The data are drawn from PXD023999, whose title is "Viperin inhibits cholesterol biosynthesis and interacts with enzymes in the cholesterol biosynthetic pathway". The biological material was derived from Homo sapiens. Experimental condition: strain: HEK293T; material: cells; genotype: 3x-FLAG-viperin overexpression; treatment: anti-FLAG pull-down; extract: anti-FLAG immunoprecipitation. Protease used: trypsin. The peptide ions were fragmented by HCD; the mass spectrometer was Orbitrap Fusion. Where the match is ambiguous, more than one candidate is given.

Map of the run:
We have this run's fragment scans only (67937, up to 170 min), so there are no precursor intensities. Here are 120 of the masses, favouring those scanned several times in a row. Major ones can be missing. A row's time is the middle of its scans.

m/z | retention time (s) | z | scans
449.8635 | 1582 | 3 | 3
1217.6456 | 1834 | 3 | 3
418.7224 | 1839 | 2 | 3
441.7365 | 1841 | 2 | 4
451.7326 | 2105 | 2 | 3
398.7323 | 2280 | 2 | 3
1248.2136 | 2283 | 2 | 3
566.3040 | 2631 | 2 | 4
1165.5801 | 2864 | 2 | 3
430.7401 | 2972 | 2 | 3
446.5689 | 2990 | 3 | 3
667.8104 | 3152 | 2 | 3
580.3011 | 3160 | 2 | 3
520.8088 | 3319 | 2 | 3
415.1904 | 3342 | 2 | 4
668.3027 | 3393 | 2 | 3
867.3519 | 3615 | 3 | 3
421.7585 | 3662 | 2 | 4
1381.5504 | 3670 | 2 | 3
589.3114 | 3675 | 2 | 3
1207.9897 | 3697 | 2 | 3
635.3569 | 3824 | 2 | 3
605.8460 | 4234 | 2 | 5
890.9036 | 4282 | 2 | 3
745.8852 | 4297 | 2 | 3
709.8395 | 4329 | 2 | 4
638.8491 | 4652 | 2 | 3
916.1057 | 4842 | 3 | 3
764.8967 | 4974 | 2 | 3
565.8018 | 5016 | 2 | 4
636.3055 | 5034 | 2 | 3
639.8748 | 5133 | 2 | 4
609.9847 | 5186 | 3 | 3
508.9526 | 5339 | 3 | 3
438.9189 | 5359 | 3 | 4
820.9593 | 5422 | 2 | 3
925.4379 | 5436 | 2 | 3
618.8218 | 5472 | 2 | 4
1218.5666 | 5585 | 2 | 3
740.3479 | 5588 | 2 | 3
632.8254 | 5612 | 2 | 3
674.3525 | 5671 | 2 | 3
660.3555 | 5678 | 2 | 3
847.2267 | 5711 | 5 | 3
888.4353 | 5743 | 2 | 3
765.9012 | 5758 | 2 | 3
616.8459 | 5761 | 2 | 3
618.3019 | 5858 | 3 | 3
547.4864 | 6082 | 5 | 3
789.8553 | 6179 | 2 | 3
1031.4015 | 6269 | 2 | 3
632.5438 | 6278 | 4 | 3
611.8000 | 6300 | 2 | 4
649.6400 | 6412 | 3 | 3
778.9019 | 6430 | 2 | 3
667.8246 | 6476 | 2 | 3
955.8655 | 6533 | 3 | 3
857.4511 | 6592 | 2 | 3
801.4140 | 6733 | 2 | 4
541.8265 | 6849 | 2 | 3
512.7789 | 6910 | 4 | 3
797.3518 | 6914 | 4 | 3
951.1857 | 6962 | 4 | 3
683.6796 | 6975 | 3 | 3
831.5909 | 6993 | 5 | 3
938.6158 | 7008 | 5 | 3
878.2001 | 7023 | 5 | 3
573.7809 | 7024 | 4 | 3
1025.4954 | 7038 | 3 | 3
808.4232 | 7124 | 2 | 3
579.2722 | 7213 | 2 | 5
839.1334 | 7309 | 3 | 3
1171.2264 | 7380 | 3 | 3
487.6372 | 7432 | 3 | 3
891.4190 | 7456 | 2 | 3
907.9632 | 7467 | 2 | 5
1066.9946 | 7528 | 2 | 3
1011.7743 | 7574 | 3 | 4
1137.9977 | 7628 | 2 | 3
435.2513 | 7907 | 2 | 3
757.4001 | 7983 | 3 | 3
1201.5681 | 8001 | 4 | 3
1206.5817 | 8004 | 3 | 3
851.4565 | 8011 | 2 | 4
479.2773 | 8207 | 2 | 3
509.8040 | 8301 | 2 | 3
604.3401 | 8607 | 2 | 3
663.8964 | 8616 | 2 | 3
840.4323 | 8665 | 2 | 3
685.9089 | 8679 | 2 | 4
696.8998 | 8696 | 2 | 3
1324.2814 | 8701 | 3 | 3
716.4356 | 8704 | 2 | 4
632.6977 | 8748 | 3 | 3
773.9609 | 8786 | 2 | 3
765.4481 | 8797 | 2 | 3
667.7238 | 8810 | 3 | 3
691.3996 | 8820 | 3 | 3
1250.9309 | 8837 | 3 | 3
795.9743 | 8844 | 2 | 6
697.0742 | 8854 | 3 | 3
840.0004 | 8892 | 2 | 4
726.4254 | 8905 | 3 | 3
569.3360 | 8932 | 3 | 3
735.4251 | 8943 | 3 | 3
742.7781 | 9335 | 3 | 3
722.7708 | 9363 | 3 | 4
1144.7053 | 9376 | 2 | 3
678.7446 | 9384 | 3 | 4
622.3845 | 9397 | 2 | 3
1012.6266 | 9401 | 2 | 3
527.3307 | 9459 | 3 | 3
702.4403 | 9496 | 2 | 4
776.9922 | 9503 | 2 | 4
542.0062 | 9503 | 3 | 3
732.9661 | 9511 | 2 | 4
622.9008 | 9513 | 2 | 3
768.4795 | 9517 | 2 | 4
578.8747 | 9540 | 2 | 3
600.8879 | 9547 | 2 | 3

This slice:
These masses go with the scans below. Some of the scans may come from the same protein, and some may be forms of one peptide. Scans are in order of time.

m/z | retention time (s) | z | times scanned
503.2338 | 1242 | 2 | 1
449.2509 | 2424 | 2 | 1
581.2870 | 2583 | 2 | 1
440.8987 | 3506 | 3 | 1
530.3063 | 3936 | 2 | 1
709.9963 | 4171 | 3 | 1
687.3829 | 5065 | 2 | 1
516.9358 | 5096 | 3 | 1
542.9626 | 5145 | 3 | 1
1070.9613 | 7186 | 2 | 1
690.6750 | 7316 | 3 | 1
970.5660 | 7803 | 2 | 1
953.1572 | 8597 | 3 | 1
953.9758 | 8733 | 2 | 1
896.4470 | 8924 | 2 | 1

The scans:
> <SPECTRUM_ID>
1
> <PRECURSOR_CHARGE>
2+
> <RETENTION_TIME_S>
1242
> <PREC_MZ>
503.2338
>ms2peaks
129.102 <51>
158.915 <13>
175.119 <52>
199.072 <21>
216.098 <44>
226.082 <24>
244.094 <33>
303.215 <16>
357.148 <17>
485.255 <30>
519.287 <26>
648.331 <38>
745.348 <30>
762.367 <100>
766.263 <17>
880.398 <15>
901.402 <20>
What each peak is: 175.119 (y(1) +R), 303.215 (y(2) +K), 519.287 (y(4) +SE), 648.331 (y(5) +E), 762.367 (y(6) +N), 244.094 (b(2) +NE), 745.348 (y(6)-17), 226.082 (b(2)-18), 216.098 (a(2))
Best candidate: NENESEKR [secure, 99%]
Protein: Eukaryotic translation initiation factor 1A, X-chromosomal (EIF1AX, P47813) (or a close relative)

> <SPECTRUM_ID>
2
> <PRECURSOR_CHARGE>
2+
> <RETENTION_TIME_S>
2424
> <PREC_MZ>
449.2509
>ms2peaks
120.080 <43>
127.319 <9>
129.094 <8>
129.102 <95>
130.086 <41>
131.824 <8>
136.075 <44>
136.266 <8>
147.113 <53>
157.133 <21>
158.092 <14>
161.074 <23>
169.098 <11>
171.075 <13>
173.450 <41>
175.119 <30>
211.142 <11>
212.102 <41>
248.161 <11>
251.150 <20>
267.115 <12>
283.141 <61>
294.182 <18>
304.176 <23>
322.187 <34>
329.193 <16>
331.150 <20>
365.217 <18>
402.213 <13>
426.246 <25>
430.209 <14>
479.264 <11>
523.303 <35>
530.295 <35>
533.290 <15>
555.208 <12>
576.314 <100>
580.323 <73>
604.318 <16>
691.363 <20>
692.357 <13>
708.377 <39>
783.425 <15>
What each peak is: 147.113 (y(1) +K), 294.182 (y(2) +F), 365.217 (y(3) +A), 479.264 (y(4) +N), 576.314 (y(5) +P), 322.187 (b(3) +ALH), 533.290 (b(5) +PN), 604.318 (b(6) +A), 129.102 (y(1)-18), 130.086 (y(1)-17), 304.176 (b(3)-18), 157.133 (a(2)), 283.141 (int. PNA), 430.209 (int. PNAF), 120.080 (F immonium)
Best candidate: ALHPNAFK [secure, 99%]
Protein: DNA-dependent protein kinase catalytic subunit (PRKDC, P78527)

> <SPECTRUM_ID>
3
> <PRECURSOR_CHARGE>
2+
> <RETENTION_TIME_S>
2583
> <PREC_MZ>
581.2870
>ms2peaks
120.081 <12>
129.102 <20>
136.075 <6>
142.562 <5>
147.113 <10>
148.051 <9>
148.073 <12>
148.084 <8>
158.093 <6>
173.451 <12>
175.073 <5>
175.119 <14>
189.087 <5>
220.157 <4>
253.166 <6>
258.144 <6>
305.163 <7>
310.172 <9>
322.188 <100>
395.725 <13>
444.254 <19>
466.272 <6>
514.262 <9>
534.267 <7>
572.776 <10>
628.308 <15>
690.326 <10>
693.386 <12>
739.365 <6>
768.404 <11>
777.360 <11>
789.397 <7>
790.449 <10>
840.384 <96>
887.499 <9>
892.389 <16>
What each peak is: 175.119 (y(1) +R), 322.188 (y(2) +F), 534.267 (y(4) +PD), 777.360 (y(6) +EN), 892.389 (y(7) +D), 514.262 (b(4)), 628.308 (b(5) +N), 840.384 (b(7) +PD), 158.093 (y(1)-17), 305.163 (y(2)-17), 253.166 (b(2)-17), 572.776 (p-17^2), 120.081 (F immonium)
Best candidate: LRDENPDFR [secure, 99%]
Protein: Fatty acyl-CoA reductase 1 (FAR1, Q8WVX9)

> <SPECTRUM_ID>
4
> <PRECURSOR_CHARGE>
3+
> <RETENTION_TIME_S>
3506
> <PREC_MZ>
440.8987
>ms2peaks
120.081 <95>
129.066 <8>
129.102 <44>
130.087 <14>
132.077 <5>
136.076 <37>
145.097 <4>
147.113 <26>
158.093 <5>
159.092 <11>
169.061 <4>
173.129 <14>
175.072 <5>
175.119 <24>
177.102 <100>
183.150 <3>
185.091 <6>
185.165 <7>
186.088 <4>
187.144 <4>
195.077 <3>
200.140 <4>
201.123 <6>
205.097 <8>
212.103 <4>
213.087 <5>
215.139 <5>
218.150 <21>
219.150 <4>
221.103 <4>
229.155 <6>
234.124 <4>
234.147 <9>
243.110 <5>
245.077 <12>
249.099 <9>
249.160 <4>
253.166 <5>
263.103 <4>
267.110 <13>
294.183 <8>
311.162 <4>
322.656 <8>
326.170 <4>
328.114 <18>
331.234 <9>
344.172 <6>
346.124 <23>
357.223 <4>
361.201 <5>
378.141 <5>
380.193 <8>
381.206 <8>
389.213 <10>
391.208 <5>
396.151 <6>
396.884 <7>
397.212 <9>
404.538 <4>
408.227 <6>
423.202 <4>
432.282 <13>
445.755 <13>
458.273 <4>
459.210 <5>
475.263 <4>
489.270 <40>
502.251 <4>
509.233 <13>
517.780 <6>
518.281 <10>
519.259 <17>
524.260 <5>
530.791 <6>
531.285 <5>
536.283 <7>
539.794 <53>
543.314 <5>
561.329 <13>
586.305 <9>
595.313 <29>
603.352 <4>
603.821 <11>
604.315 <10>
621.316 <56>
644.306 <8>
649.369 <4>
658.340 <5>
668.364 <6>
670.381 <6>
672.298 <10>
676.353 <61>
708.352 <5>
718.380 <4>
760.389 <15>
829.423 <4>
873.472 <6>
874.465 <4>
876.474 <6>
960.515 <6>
What each peak is: 175.119 (y(1) +R), 361.201 (y(2) +W), 524.260 (y(3) +Y), 621.316 (y(4) +P), 311.162 (y(4)^2), 389.213 (y(5)^2 +R), 445.755 (y(6)^2 +I), 489.270 (y(7)^2 +S), 539.794 (y(8)^2 +T), 603.821 (y(9)^2 +Q), 243.110 (b(3) +GGQ), 158.093 (y(1)-17), 344.172 (y(2)-17), 760.389 (y(5)-17), 873.472 (y(6)-17), 960.515 (y(7)-17), 530.791 (y(8)-18^2), 531.285 (y(8)-17^2), 595.313 (y(9)-17^2), 357.223 (int. SIR), 458.273 (int. TSIR), 136.076 (Y immonium), 159.092 (W immonium)
Best candidate: GGQTSIRPYWR [secure, 99%]
Protein: ADP-ribosylation factor-like protein 1 (ARL1, P40616)

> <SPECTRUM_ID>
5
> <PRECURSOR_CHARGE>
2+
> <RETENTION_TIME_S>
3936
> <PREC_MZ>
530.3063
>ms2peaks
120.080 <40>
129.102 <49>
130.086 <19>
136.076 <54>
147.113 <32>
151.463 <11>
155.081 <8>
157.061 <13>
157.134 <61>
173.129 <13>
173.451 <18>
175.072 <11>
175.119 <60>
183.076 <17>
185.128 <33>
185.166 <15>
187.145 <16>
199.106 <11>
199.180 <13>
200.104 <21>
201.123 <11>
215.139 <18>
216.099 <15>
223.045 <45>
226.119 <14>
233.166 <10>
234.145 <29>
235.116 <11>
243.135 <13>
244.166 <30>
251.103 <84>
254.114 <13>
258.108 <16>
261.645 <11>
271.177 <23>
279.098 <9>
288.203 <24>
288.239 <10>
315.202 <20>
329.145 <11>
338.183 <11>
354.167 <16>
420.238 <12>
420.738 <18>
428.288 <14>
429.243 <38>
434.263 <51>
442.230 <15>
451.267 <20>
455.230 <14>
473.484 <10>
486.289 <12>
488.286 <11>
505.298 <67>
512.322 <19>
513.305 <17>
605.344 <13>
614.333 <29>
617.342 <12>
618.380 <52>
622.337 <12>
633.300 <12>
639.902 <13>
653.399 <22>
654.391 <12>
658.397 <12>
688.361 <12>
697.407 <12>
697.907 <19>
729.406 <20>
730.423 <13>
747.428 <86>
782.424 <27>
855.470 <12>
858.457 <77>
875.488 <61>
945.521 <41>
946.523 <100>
What each peak is: 147.113 (y(1) +K), 234.145 (y(2) +S), 434.263 (y(4) +SL), 505.298 (y(5) +A), 618.380 (y(6) +I), 747.428 (y(7) +E), 875.488 (y(8) +Q), 946.523 (y(9) +A), 185.128 (b(2) +IA), 442.230 (b(4) +QE), 129.102 (y(1)-18), 130.086 (y(1)-17), 729.406 (y(7)-18), 858.457 (y(8)-17), 429.243 (y(8)-18^2), 157.134 (a(2)), 329.145 (int. AQE)
Best candidate: IAQEIASLSK [secure, 99%]
Protein: RalA-binding protein 1 (RALBP1, Q15311)

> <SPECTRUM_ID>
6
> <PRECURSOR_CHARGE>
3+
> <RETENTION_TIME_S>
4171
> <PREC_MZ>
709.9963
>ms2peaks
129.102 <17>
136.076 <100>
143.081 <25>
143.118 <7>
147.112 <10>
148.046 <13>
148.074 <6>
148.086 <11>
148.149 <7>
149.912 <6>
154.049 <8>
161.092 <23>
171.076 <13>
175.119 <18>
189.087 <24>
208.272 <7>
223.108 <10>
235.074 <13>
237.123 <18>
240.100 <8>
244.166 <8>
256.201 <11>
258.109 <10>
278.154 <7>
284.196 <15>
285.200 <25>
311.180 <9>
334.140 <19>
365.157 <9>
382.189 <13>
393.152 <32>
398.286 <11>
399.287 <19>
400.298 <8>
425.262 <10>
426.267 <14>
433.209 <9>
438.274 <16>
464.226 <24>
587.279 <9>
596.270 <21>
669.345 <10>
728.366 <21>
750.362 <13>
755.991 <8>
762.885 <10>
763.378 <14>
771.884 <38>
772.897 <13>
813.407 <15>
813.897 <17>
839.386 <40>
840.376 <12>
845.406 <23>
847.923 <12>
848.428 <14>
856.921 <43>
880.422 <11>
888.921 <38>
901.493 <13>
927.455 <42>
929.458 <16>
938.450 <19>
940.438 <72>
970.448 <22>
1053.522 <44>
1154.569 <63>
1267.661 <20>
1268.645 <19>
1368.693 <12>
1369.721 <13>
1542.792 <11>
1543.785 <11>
What each peak is: 175.119 (y(1) +R), 596.270 (y(4) +EYE), 839.386 (y(6) +KD), 940.438 (y(7) +T), 1053.522 (y(8) +L), 1154.569 (y(9) +T), 1267.661 (y(10) +L), 1368.693 (y(11) +T), 728.366 (y(12)^2 +S), 771.884 (y(13)^2 +S), 845.406 (y(14)^2 +M[+15.9949]), 888.921 (y(15)^2 +S), 970.448 (y(16)^2 +Y), 189.087 (b(2) +ST), 762.885 (y(13)-18^2), 763.378 (y(13)-17^2), 813.407 (y(14)-64^2), 856.921 (y(15)-64^2), 880.422 (y(15)-17^2), 938.450 (y(16)-64^2), 171.076 (b(2)-18), 334.140 (b(3)-18), 161.092 (a(2)), 235.074 (int. SM[+15.9949]), 136.076 (Y immonium)
Best candidate: STYSM[+15.9949]SSTLTLTKDEYER [secure, 99%]

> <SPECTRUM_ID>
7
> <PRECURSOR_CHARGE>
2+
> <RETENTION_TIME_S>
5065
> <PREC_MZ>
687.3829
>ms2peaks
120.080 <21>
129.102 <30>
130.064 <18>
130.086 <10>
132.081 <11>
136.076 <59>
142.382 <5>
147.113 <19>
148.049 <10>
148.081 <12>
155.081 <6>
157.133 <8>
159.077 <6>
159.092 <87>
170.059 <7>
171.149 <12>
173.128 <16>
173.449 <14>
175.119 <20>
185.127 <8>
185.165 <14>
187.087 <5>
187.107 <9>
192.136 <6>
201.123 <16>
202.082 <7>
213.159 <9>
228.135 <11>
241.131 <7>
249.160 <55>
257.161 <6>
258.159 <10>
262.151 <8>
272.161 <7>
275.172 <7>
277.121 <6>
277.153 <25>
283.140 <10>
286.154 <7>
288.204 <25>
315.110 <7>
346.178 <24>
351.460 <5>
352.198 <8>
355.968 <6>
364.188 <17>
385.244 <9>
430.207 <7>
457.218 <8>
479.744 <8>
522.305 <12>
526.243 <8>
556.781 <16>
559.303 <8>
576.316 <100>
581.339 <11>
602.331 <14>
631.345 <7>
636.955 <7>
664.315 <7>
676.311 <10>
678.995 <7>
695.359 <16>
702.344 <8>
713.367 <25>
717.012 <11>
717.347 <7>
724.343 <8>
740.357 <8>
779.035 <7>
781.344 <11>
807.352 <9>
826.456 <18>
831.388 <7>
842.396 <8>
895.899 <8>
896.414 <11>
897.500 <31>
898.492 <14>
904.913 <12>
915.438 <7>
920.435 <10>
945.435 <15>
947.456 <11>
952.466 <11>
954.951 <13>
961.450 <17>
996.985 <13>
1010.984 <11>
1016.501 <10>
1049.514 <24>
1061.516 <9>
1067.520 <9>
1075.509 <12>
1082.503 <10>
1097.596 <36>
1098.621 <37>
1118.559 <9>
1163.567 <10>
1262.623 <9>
What each peak is: 147.113 (y(1) +K), 576.316 (y(5)), 713.367 (y(6) +H), 826.456 (y(7) +L), 897.500 (y(8) +A), 1097.596 (y(10) +SL), 277.153 (b(2) +LY), 364.188 (b(3) +S), 129.102 (y(1)-18), 130.086 (y(1)-17), 346.178 (b(3)-18), 249.160 (a(2)), 272.161 (int. SLA), 283.140 (int. PNA), 385.244 (int. SLAL), 430.207 (int. PNAF), 120.080 (F immonium), 136.076 (Y immonium)
Best candidate: LYSLALHPNAFK [secure, 99%]
Protein: DNA-dependent protein kinase catalytic subunit (PRKDC, P78527)

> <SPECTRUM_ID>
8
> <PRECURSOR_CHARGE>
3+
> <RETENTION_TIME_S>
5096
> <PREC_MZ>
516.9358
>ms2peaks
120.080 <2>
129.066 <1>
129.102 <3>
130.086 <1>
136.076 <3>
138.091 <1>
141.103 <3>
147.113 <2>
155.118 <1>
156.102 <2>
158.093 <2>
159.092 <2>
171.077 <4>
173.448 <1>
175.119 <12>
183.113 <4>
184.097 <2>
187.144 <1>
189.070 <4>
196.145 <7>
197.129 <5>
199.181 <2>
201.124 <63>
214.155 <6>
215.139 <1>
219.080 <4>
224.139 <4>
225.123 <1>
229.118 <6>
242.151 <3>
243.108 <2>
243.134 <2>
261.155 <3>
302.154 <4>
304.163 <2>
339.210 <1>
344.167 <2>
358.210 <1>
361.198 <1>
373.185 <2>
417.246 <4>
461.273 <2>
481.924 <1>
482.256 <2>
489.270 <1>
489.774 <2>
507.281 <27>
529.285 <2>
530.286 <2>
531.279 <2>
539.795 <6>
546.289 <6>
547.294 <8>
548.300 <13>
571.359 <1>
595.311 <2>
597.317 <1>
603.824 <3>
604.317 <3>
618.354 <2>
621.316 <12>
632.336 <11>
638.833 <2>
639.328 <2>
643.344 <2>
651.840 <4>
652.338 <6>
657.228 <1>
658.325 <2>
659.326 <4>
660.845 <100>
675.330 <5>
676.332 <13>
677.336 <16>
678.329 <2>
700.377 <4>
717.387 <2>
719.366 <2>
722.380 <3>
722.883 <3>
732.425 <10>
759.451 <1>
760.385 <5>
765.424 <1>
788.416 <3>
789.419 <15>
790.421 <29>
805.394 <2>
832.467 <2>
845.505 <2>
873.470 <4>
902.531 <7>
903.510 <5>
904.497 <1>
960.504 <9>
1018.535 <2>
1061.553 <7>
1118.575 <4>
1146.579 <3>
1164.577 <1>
Relative to scan 4, the neutral mass is about 228.11 Da heavier. Shared peaks include that scan's y(1), y(2), y(4), y(7)^2, y(8)^2 and y(9)^2.
What each peak is: 175.119 (y(1) +R), 361.198 (y(2) +W), 621.316 (y(4) +PY), 489.270 (y(7)^2 +SIR), 539.795 (y(8)^2 +T), 603.824 (y(9)^2 +Q), 632.336 (y(10)^2 +G), 660.845 (y(11)^2 +G), 717.387 (y(12)^2 +L), 229.118 (b(2) +DL), 158.093 (y(1)-17), 760.385 (y(5)-17), 873.470 (y(6)-17), 960.504 (y(7)-17), 1061.553 (y(8)-17), 531.279 (y(8)-17^2), 595.311 (y(9)-17^2), 651.840 (y(11)-18^2), 652.338 (y(11)-17^2), 201.124 (a(2)), 243.108 (int. GGQ), 136.076 (Y immonium), 159.092 (W immonium)
Best candidate: DLGGQTSIRPYWR [secure, 99%]
Protein: ADP-ribosylation factor-like protein 1 (ARL1, P40616)

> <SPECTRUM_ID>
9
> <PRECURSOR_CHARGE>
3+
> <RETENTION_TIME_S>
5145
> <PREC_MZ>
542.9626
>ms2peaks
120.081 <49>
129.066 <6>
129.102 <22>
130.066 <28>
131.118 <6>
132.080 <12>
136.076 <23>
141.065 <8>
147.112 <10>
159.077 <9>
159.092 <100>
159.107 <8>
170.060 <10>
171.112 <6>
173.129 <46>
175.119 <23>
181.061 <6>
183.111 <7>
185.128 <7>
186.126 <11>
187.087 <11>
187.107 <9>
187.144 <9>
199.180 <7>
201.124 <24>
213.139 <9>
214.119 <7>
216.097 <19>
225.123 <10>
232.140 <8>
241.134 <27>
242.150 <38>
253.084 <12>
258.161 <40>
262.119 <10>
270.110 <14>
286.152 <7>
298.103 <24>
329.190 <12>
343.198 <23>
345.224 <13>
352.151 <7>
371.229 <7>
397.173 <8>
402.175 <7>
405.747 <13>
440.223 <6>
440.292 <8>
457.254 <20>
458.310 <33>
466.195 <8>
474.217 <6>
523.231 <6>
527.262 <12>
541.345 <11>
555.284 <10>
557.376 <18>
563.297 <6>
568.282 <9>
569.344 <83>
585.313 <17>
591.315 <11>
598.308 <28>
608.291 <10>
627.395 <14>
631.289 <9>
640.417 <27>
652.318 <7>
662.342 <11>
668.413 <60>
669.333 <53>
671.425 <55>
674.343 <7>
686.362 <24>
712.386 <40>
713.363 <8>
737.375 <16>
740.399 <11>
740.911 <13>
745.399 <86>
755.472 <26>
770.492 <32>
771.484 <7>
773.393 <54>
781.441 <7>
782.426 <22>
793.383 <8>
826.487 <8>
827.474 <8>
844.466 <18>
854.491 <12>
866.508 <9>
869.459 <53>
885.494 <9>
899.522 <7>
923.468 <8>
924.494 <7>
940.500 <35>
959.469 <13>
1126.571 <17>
What each peak is: 175.119 (y(1) +R), 329.190 (y(3) +GP), 457.254 (y(4) +Q), 585.313 (y(5) +Q), 686.362 (y(6) +T), 773.393 (y(7) +S), 959.469 (y(8) +W), 569.344 (b(5)), 668.413 (b(6) +V), 854.491 (b(7) +W), 440.223 (y(4)-17), 568.282 (y(5)-17), 669.333 (y(6)-17), 924.494 (b(8)-17), 541.345 (a(5)), 640.417 (a(6)), 159.092 (W immonium)
Best candidate: RGILEVWSTQQGPR [secure, 99%]
Protein: Rab3 GTPase-activating protein non-catalytic subunit (RAB3GAP2, Q9H2M9)

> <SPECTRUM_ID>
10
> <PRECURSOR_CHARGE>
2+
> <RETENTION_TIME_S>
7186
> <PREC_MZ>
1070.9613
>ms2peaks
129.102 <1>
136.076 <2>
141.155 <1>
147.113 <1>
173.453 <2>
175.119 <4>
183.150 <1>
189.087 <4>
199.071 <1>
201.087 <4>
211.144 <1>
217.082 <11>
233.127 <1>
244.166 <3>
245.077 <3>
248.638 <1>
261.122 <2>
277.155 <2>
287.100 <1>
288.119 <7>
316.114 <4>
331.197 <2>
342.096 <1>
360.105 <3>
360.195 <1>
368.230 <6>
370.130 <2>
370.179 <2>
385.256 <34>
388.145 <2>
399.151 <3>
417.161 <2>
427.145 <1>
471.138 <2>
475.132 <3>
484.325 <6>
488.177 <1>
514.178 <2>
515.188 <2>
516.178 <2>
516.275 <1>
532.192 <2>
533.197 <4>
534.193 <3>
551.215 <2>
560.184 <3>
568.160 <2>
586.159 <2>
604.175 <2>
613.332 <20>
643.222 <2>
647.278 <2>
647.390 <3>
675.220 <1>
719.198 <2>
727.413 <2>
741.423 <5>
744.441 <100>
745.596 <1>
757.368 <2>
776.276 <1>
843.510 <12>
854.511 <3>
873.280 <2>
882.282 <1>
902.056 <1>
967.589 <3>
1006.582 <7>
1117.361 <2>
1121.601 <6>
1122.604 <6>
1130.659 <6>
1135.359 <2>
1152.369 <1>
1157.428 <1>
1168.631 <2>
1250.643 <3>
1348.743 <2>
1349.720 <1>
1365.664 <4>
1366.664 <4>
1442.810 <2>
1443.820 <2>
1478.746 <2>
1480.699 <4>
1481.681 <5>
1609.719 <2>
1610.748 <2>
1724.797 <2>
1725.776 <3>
What each peak is: 175.119 (y(1) +R), 385.256 (y(3) +PL), 484.325 (y(4) +V), 647.390 (y(5) +Y), 744.441 (y(6) +P), 843.510 (y(7) +V), 1006.582 (y(8) +Y), 1121.601 (y(9) +D), 1250.643 (y(10) +E), 1365.664 (y(11) +D), 1480.699 (y(12) +D), 217.082 (b(2) +SE), 288.119 (b(3) +A), 417.161 (b(4) +E), 532.192 (b(5) +D), 1135.359 (b(10)), 368.230 (y(3)-17), 727.413 (y(6)-17), 199.071 (b(2)-18), 399.151 (b(4)-18), 514.178 (b(5)-18), 643.222 (b(6)-18), 873.280 (b(8)-18), 189.087 (a(2)), 183.150 (int. PL-28), 201.087 (int. EA), 211.144 (int. PL), 233.127 (int. PY-28), 245.077 (int. ED), 261.122 (int. PY), 316.114 (int. AED), 342.096 (int. DED-18), 360.105 (int. DED), 360.195 (int. YVP), 475.132 (int. DEDD), 136.076 (Y immonium), 1122.604 (y(9) M+1), 1366.664 (y(11) M+1)
Best candidate: SEAEDEDDEDYVPYVPLR [secure, 99%]
Protein: Probable ATP-dependent RNA helicase DDX41 (DDX41, Q9UJV9)

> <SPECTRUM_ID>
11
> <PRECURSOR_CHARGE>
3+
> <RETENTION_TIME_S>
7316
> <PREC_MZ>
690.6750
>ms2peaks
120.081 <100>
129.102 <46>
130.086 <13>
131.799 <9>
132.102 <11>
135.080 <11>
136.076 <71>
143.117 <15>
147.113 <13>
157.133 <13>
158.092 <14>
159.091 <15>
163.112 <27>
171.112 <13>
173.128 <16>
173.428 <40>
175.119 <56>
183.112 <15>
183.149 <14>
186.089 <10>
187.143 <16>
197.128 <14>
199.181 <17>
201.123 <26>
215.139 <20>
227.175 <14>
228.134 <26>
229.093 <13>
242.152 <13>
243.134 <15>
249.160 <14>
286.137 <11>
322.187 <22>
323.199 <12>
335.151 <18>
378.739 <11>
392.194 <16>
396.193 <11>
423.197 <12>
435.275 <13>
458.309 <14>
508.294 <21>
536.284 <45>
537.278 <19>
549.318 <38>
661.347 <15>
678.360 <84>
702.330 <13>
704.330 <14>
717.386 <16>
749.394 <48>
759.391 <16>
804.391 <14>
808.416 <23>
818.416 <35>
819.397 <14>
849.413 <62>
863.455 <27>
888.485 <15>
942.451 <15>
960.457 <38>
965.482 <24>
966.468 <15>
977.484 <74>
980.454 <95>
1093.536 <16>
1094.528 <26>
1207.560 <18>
What each peak is: 175.119 (y(1) +R), 322.187 (y(2) +F), 435.275 (y(3) +L), 549.318 (y(4) +N), 678.360 (y(5) +E), 749.394 (y(6) +A), 977.484 (y(8) +NN), 171.112 (b(2) +LG), 536.284 (b(5) +EVH), 849.413 (b(8) +PSE), 980.454 (b(9) +M), 1093.536 (b(10) +I), 158.092 (y(1)-17), 960.457 (y(8)-17), 537.278 (y(9)-17^2), 143.117 (a(2)), 186.089 (int. NA), 228.134 (int. IN), 229.093 (int. NN), 423.197 (int. GEVH), 120.081 (F immonium)
Best candidate: LGEVHPSEMINNAENLFR [secure, 99%]
Protein: DNA-dependent protein kinase catalytic subunit (PRKDC, P78527)

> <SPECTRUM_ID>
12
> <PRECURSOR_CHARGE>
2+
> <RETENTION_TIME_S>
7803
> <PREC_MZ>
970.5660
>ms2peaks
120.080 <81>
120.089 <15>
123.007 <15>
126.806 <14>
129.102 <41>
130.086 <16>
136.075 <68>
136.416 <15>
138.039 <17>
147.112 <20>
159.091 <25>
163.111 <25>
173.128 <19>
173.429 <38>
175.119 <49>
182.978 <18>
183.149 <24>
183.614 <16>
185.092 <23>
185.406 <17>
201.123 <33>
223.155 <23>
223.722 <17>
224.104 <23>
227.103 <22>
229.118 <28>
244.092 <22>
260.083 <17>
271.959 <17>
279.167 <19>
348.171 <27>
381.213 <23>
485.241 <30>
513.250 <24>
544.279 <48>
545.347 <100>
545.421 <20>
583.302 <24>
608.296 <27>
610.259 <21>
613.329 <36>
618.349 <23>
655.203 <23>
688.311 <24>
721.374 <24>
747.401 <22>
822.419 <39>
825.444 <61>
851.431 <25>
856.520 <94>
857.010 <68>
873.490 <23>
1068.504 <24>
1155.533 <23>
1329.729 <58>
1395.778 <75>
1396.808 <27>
What each peak is: nothing assigned
Best candidate: no peptide assigned

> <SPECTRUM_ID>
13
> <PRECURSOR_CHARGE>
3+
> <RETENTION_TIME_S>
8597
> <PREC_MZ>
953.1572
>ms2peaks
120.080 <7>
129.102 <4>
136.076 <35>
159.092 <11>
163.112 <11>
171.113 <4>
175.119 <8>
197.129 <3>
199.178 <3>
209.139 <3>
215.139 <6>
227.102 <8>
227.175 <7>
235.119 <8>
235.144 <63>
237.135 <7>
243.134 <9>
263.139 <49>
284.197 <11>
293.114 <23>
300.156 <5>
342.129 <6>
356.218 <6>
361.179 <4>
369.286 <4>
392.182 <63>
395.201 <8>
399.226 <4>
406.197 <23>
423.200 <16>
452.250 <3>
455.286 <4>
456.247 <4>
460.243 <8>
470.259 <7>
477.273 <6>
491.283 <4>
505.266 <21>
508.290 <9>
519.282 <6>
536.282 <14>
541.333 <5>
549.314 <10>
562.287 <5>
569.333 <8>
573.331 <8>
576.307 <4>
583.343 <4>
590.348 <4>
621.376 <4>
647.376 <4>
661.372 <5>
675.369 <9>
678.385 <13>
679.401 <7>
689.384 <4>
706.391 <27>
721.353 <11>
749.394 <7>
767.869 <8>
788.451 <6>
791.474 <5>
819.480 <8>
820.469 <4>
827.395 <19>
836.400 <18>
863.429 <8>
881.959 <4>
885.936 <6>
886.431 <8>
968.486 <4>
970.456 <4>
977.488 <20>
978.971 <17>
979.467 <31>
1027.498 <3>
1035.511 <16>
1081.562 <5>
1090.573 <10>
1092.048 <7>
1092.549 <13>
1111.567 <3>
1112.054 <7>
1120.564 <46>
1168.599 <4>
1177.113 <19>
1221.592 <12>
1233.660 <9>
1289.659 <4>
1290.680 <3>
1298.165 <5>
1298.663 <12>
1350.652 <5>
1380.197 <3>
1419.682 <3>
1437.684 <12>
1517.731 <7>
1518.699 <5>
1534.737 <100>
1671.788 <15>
Relative to scan 11, this peptide measures about 787.45 Da heavier. Recurring here: scan 11's y(1), y(4), y(6) and y(8).
What each peak is: 175.119 (y(1) +R), 549.314 (y(4) +NLF), 749.394 (y(6) +AE), 863.429 (y(7) +N), 977.488 (y(8) +N), 1090.573 (y(9) +I), 1221.592 (y(10) +M), 1350.652 (y(11) +E), 1437.684 (y(12) +S), 1534.737 (y(13) +P), 767.869 (y(13)^2), 1671.788 (y(14) +H), 836.400 (y(14)^2), 885.936 (y(15)^2 +V), 978.971 (y(17)^2 +GE), 1035.511 (y(18)^2 +L), 1092.048 (y(19)^2 +L), 1120.564 (y(20)^2 +G), 1177.113 (y(21)^2 +L), 1233.660 (y(22)^2 +L), 1298.165 (y(23)^2 +E), 263.139 (b(2) +VY), 392.182 (b(3) +E), 505.266 (b(4) +L), 675.369 (b(6) +LG), 788.451 (b(7) +L), 1419.682 (y(12)-18), 827.395 (y(14)-18^2), 970.456 (y(17)-17^2), 1111.567 (y(20)-18^2), 1112.054 (y(20)-17^2), 1168.599 (y(21)-17^2), 1289.659 (y(23)-17^2), 1081.562 (b(20)-18^2), 235.144 (a(2)), 477.273 (a(4)), 647.376 (a(6)), 171.113 (int. LG), 209.139 (int. VH-28), 215.139 (int. EL-28), 227.175 (int. LL), 235.119 (int. HP), 237.135 (int. VH), 243.134 (int. EL), 284.197 (int. LLG), 293.114 (int. YE), 300.156 (int. LGE), 356.218 (int. ELL), 399.226 (int. LGEV), 406.197 (int. YEL), 423.200 (int. GEVH), 519.282 (int. YELL), 120.080 (F immonium), 136.076 (Y immonium), 886.431 (y(15)^2 M+1), 979.467 (y(17)^2 M+1), 1092.549 (y(19)^2 M+1), 1298.663 (y(23)^2 M+1)
Best candidate: VYELLGLLGEVHPSEMINNAENLFR [secure, 99%]
Protein: DNA-dependent protein kinase catalytic subunit (PRKDC, P78527)

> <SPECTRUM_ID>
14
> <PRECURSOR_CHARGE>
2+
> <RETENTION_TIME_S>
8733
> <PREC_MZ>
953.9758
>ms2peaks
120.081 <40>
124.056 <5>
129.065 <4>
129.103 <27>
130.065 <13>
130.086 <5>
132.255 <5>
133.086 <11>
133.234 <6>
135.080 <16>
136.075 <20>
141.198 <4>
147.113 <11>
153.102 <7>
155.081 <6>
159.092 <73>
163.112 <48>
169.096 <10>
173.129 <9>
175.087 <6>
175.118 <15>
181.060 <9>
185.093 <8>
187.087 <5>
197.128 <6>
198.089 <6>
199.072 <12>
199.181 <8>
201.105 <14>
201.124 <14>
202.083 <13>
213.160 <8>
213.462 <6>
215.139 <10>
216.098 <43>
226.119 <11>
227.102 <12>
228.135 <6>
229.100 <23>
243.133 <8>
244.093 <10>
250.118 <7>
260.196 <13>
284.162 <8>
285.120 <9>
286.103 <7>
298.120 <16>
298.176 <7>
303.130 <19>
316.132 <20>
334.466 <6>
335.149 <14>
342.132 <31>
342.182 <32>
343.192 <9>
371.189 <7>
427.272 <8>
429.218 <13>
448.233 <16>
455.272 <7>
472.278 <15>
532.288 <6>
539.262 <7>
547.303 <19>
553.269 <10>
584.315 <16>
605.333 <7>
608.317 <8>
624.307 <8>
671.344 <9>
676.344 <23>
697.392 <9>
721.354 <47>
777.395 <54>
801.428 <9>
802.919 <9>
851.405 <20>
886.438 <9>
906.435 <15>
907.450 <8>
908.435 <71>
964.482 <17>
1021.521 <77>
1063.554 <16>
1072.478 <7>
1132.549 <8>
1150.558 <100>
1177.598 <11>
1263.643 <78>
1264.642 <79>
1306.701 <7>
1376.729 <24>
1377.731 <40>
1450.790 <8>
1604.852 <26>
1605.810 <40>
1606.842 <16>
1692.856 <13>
What each peak is: 175.118 (y(1) +R), 335.149 (y(2) +C[+57.0215]), 448.233 (y(3) +L), 547.303 (y(4) +V), 676.344 (y(5) +E), 777.395 (y(6) +T), 908.435 (y(7) +M), 1021.521 (y(8) +L), 1150.558 (y(9) +E), 1263.643 (y(10) +L), 1376.729 (y(11) +L), 802.919 (y(13)^2 +PM), 216.098 (b(2) +SQ), 303.130 (b(3) +S), 886.438 (b(8)), 1132.549 (y(9)-18), 198.089 (b(2)-18), 199.072 (b(2)-17), 285.120 (b(3)-18), 286.103 (b(3)-17), 298.120 (int. SPM-18), 316.132 (int. SPM), 342.182 (int. PML), 429.218 (int. SPML), 455.272 (int. PMLL), 584.315 (int. PMLLE), 697.392 (int. PMLLEL), 1264.642 (y(10) M+1)
Best candidate: SQSPMLLELMTEVLC[+57.0215]R [secure, 99%]
Protein: DNA-dependent protein kinase catalytic subunit (PRKDC, P78527)

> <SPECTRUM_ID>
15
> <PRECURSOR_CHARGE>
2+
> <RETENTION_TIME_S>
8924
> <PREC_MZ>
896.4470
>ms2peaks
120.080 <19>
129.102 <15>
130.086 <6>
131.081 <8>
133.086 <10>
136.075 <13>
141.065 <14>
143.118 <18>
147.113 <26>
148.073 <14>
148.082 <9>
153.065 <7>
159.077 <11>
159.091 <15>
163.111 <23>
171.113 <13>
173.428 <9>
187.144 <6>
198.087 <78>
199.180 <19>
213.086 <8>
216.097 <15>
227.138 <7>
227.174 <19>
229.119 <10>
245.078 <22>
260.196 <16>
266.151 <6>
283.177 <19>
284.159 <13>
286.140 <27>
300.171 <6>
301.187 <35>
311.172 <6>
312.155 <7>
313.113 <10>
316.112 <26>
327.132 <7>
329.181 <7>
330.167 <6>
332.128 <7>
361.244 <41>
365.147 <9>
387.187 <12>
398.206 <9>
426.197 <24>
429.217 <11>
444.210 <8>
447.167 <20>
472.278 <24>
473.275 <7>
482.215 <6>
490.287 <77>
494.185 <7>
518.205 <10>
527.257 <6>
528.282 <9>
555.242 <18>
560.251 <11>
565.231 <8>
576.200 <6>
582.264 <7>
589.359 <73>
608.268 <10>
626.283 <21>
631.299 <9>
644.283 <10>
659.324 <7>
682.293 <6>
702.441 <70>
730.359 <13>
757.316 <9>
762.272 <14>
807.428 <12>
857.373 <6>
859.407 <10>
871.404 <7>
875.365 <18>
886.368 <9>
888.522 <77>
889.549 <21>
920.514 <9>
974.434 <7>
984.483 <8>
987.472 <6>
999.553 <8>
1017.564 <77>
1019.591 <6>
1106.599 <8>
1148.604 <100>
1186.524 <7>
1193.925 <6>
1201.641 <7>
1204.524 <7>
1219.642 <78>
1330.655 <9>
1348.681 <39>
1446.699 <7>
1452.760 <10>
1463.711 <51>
What each peak is: 147.113 (y(1) +K), 260.196 (y(2) +L), 361.244 (y(3) +T), 490.287 (y(4) +E), 589.359 (y(5) +V), 702.441 (y(6) +L), 888.522 (y(7) +W), 1017.564 (y(8) +E), 1148.604 (y(9) +M), 1219.642 (y(10) +A), 1348.681 (y(11) +E), 1463.711 (y(12) +D), 159.077 (b(2) +GT), 216.097 (b(3) +G), 329.181 (b(4) +L), 444.210 (b(5) +D), 644.283 (b(7) +EA), 129.102 (y(1)-18), 130.086 (y(1)-17), 472.278 (y(4)-18), 999.553 (y(8)-18), 1201.641 (y(10)-18), 141.065 (b(2)-18), 198.087 (b(3)-18), 311.172 (b(4)-18), 426.197 (b(5)-18), 555.242 (b(6)-18), 626.283 (b(7)-18), 757.316 (b(8)-18), 886.368 (b(9)-18), 131.081 (a(2)), 301.187 (a(4)), 143.118 (int. GL-28), 171.113 (int. GL), 229.119 (int. LD), 245.078 (int. DE), 286.140 (int. GLD), 300.171 (int. WL), 312.155 (int. VET-18), 316.112 (int. DEA), 330.167 (int. VET), 332.128 (int. EAM), 387.187 (int. TGLD), 429.217 (int. EWL), 447.167 (int. MEW), 518.205 (int. AMEW), 528.282 (int. EWLV), 560.251 (int. MEWL), 159.091 (W immonium)
Best candidate: GTGLDEAMEWLVETLK [secure, 99%]
Protein: ADP-ribosylation factor-like protein 1 (ARL1, P40616)

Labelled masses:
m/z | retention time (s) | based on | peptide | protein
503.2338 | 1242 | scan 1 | NENESEKR | EIF1AX (or a close relative)
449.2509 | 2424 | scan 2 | ALHPNAFK | PRKDC
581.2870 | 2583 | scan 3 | LRDENPDFR | FAR1
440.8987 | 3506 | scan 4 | GGQTSIRPYWR | ARL1
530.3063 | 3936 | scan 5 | IAQEIASLSK | RALBP1
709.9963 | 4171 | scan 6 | STYSM[+15.9949]SSTLTLTKDEYER | -
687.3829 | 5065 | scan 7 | LYSLALHPNAFK | PRKDC
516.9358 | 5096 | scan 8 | DLGGQTSIRPYWR | ARL1
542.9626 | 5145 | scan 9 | RGILEVWSTQQGPR | RAB3GAP2
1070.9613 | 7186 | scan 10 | SEAEDEDDEDYVPYVPLR | DDX41
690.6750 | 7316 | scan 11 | LGEVHPSEMINNAENLFR | PRKDC
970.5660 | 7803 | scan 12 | no label | -
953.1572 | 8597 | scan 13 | VYELLGLLGEVHPSEMINNAENLFR | PRKDC
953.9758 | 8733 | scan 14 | SQSPMLLELMTEVLC[+57.0215]R | PRKDC
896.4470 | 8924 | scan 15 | GTGLDEAMEWLVETLK | ARL1

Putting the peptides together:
- Scans 2, 7, 11, 13 and 14: 5 peptides of DNA-dependent protein kinase catalytic subunit (PRKDC, P78527). These scans cover residues 174-198, 1063-1074 and 1753-1768 of its 4128 residues.
- Scans 4, 8 and 15: 3 peptides of ADP-ribosylation factor-like protein 1 (ARL1, P40616). These scans cover residues 67-79 and 163-178 of its 181 residues.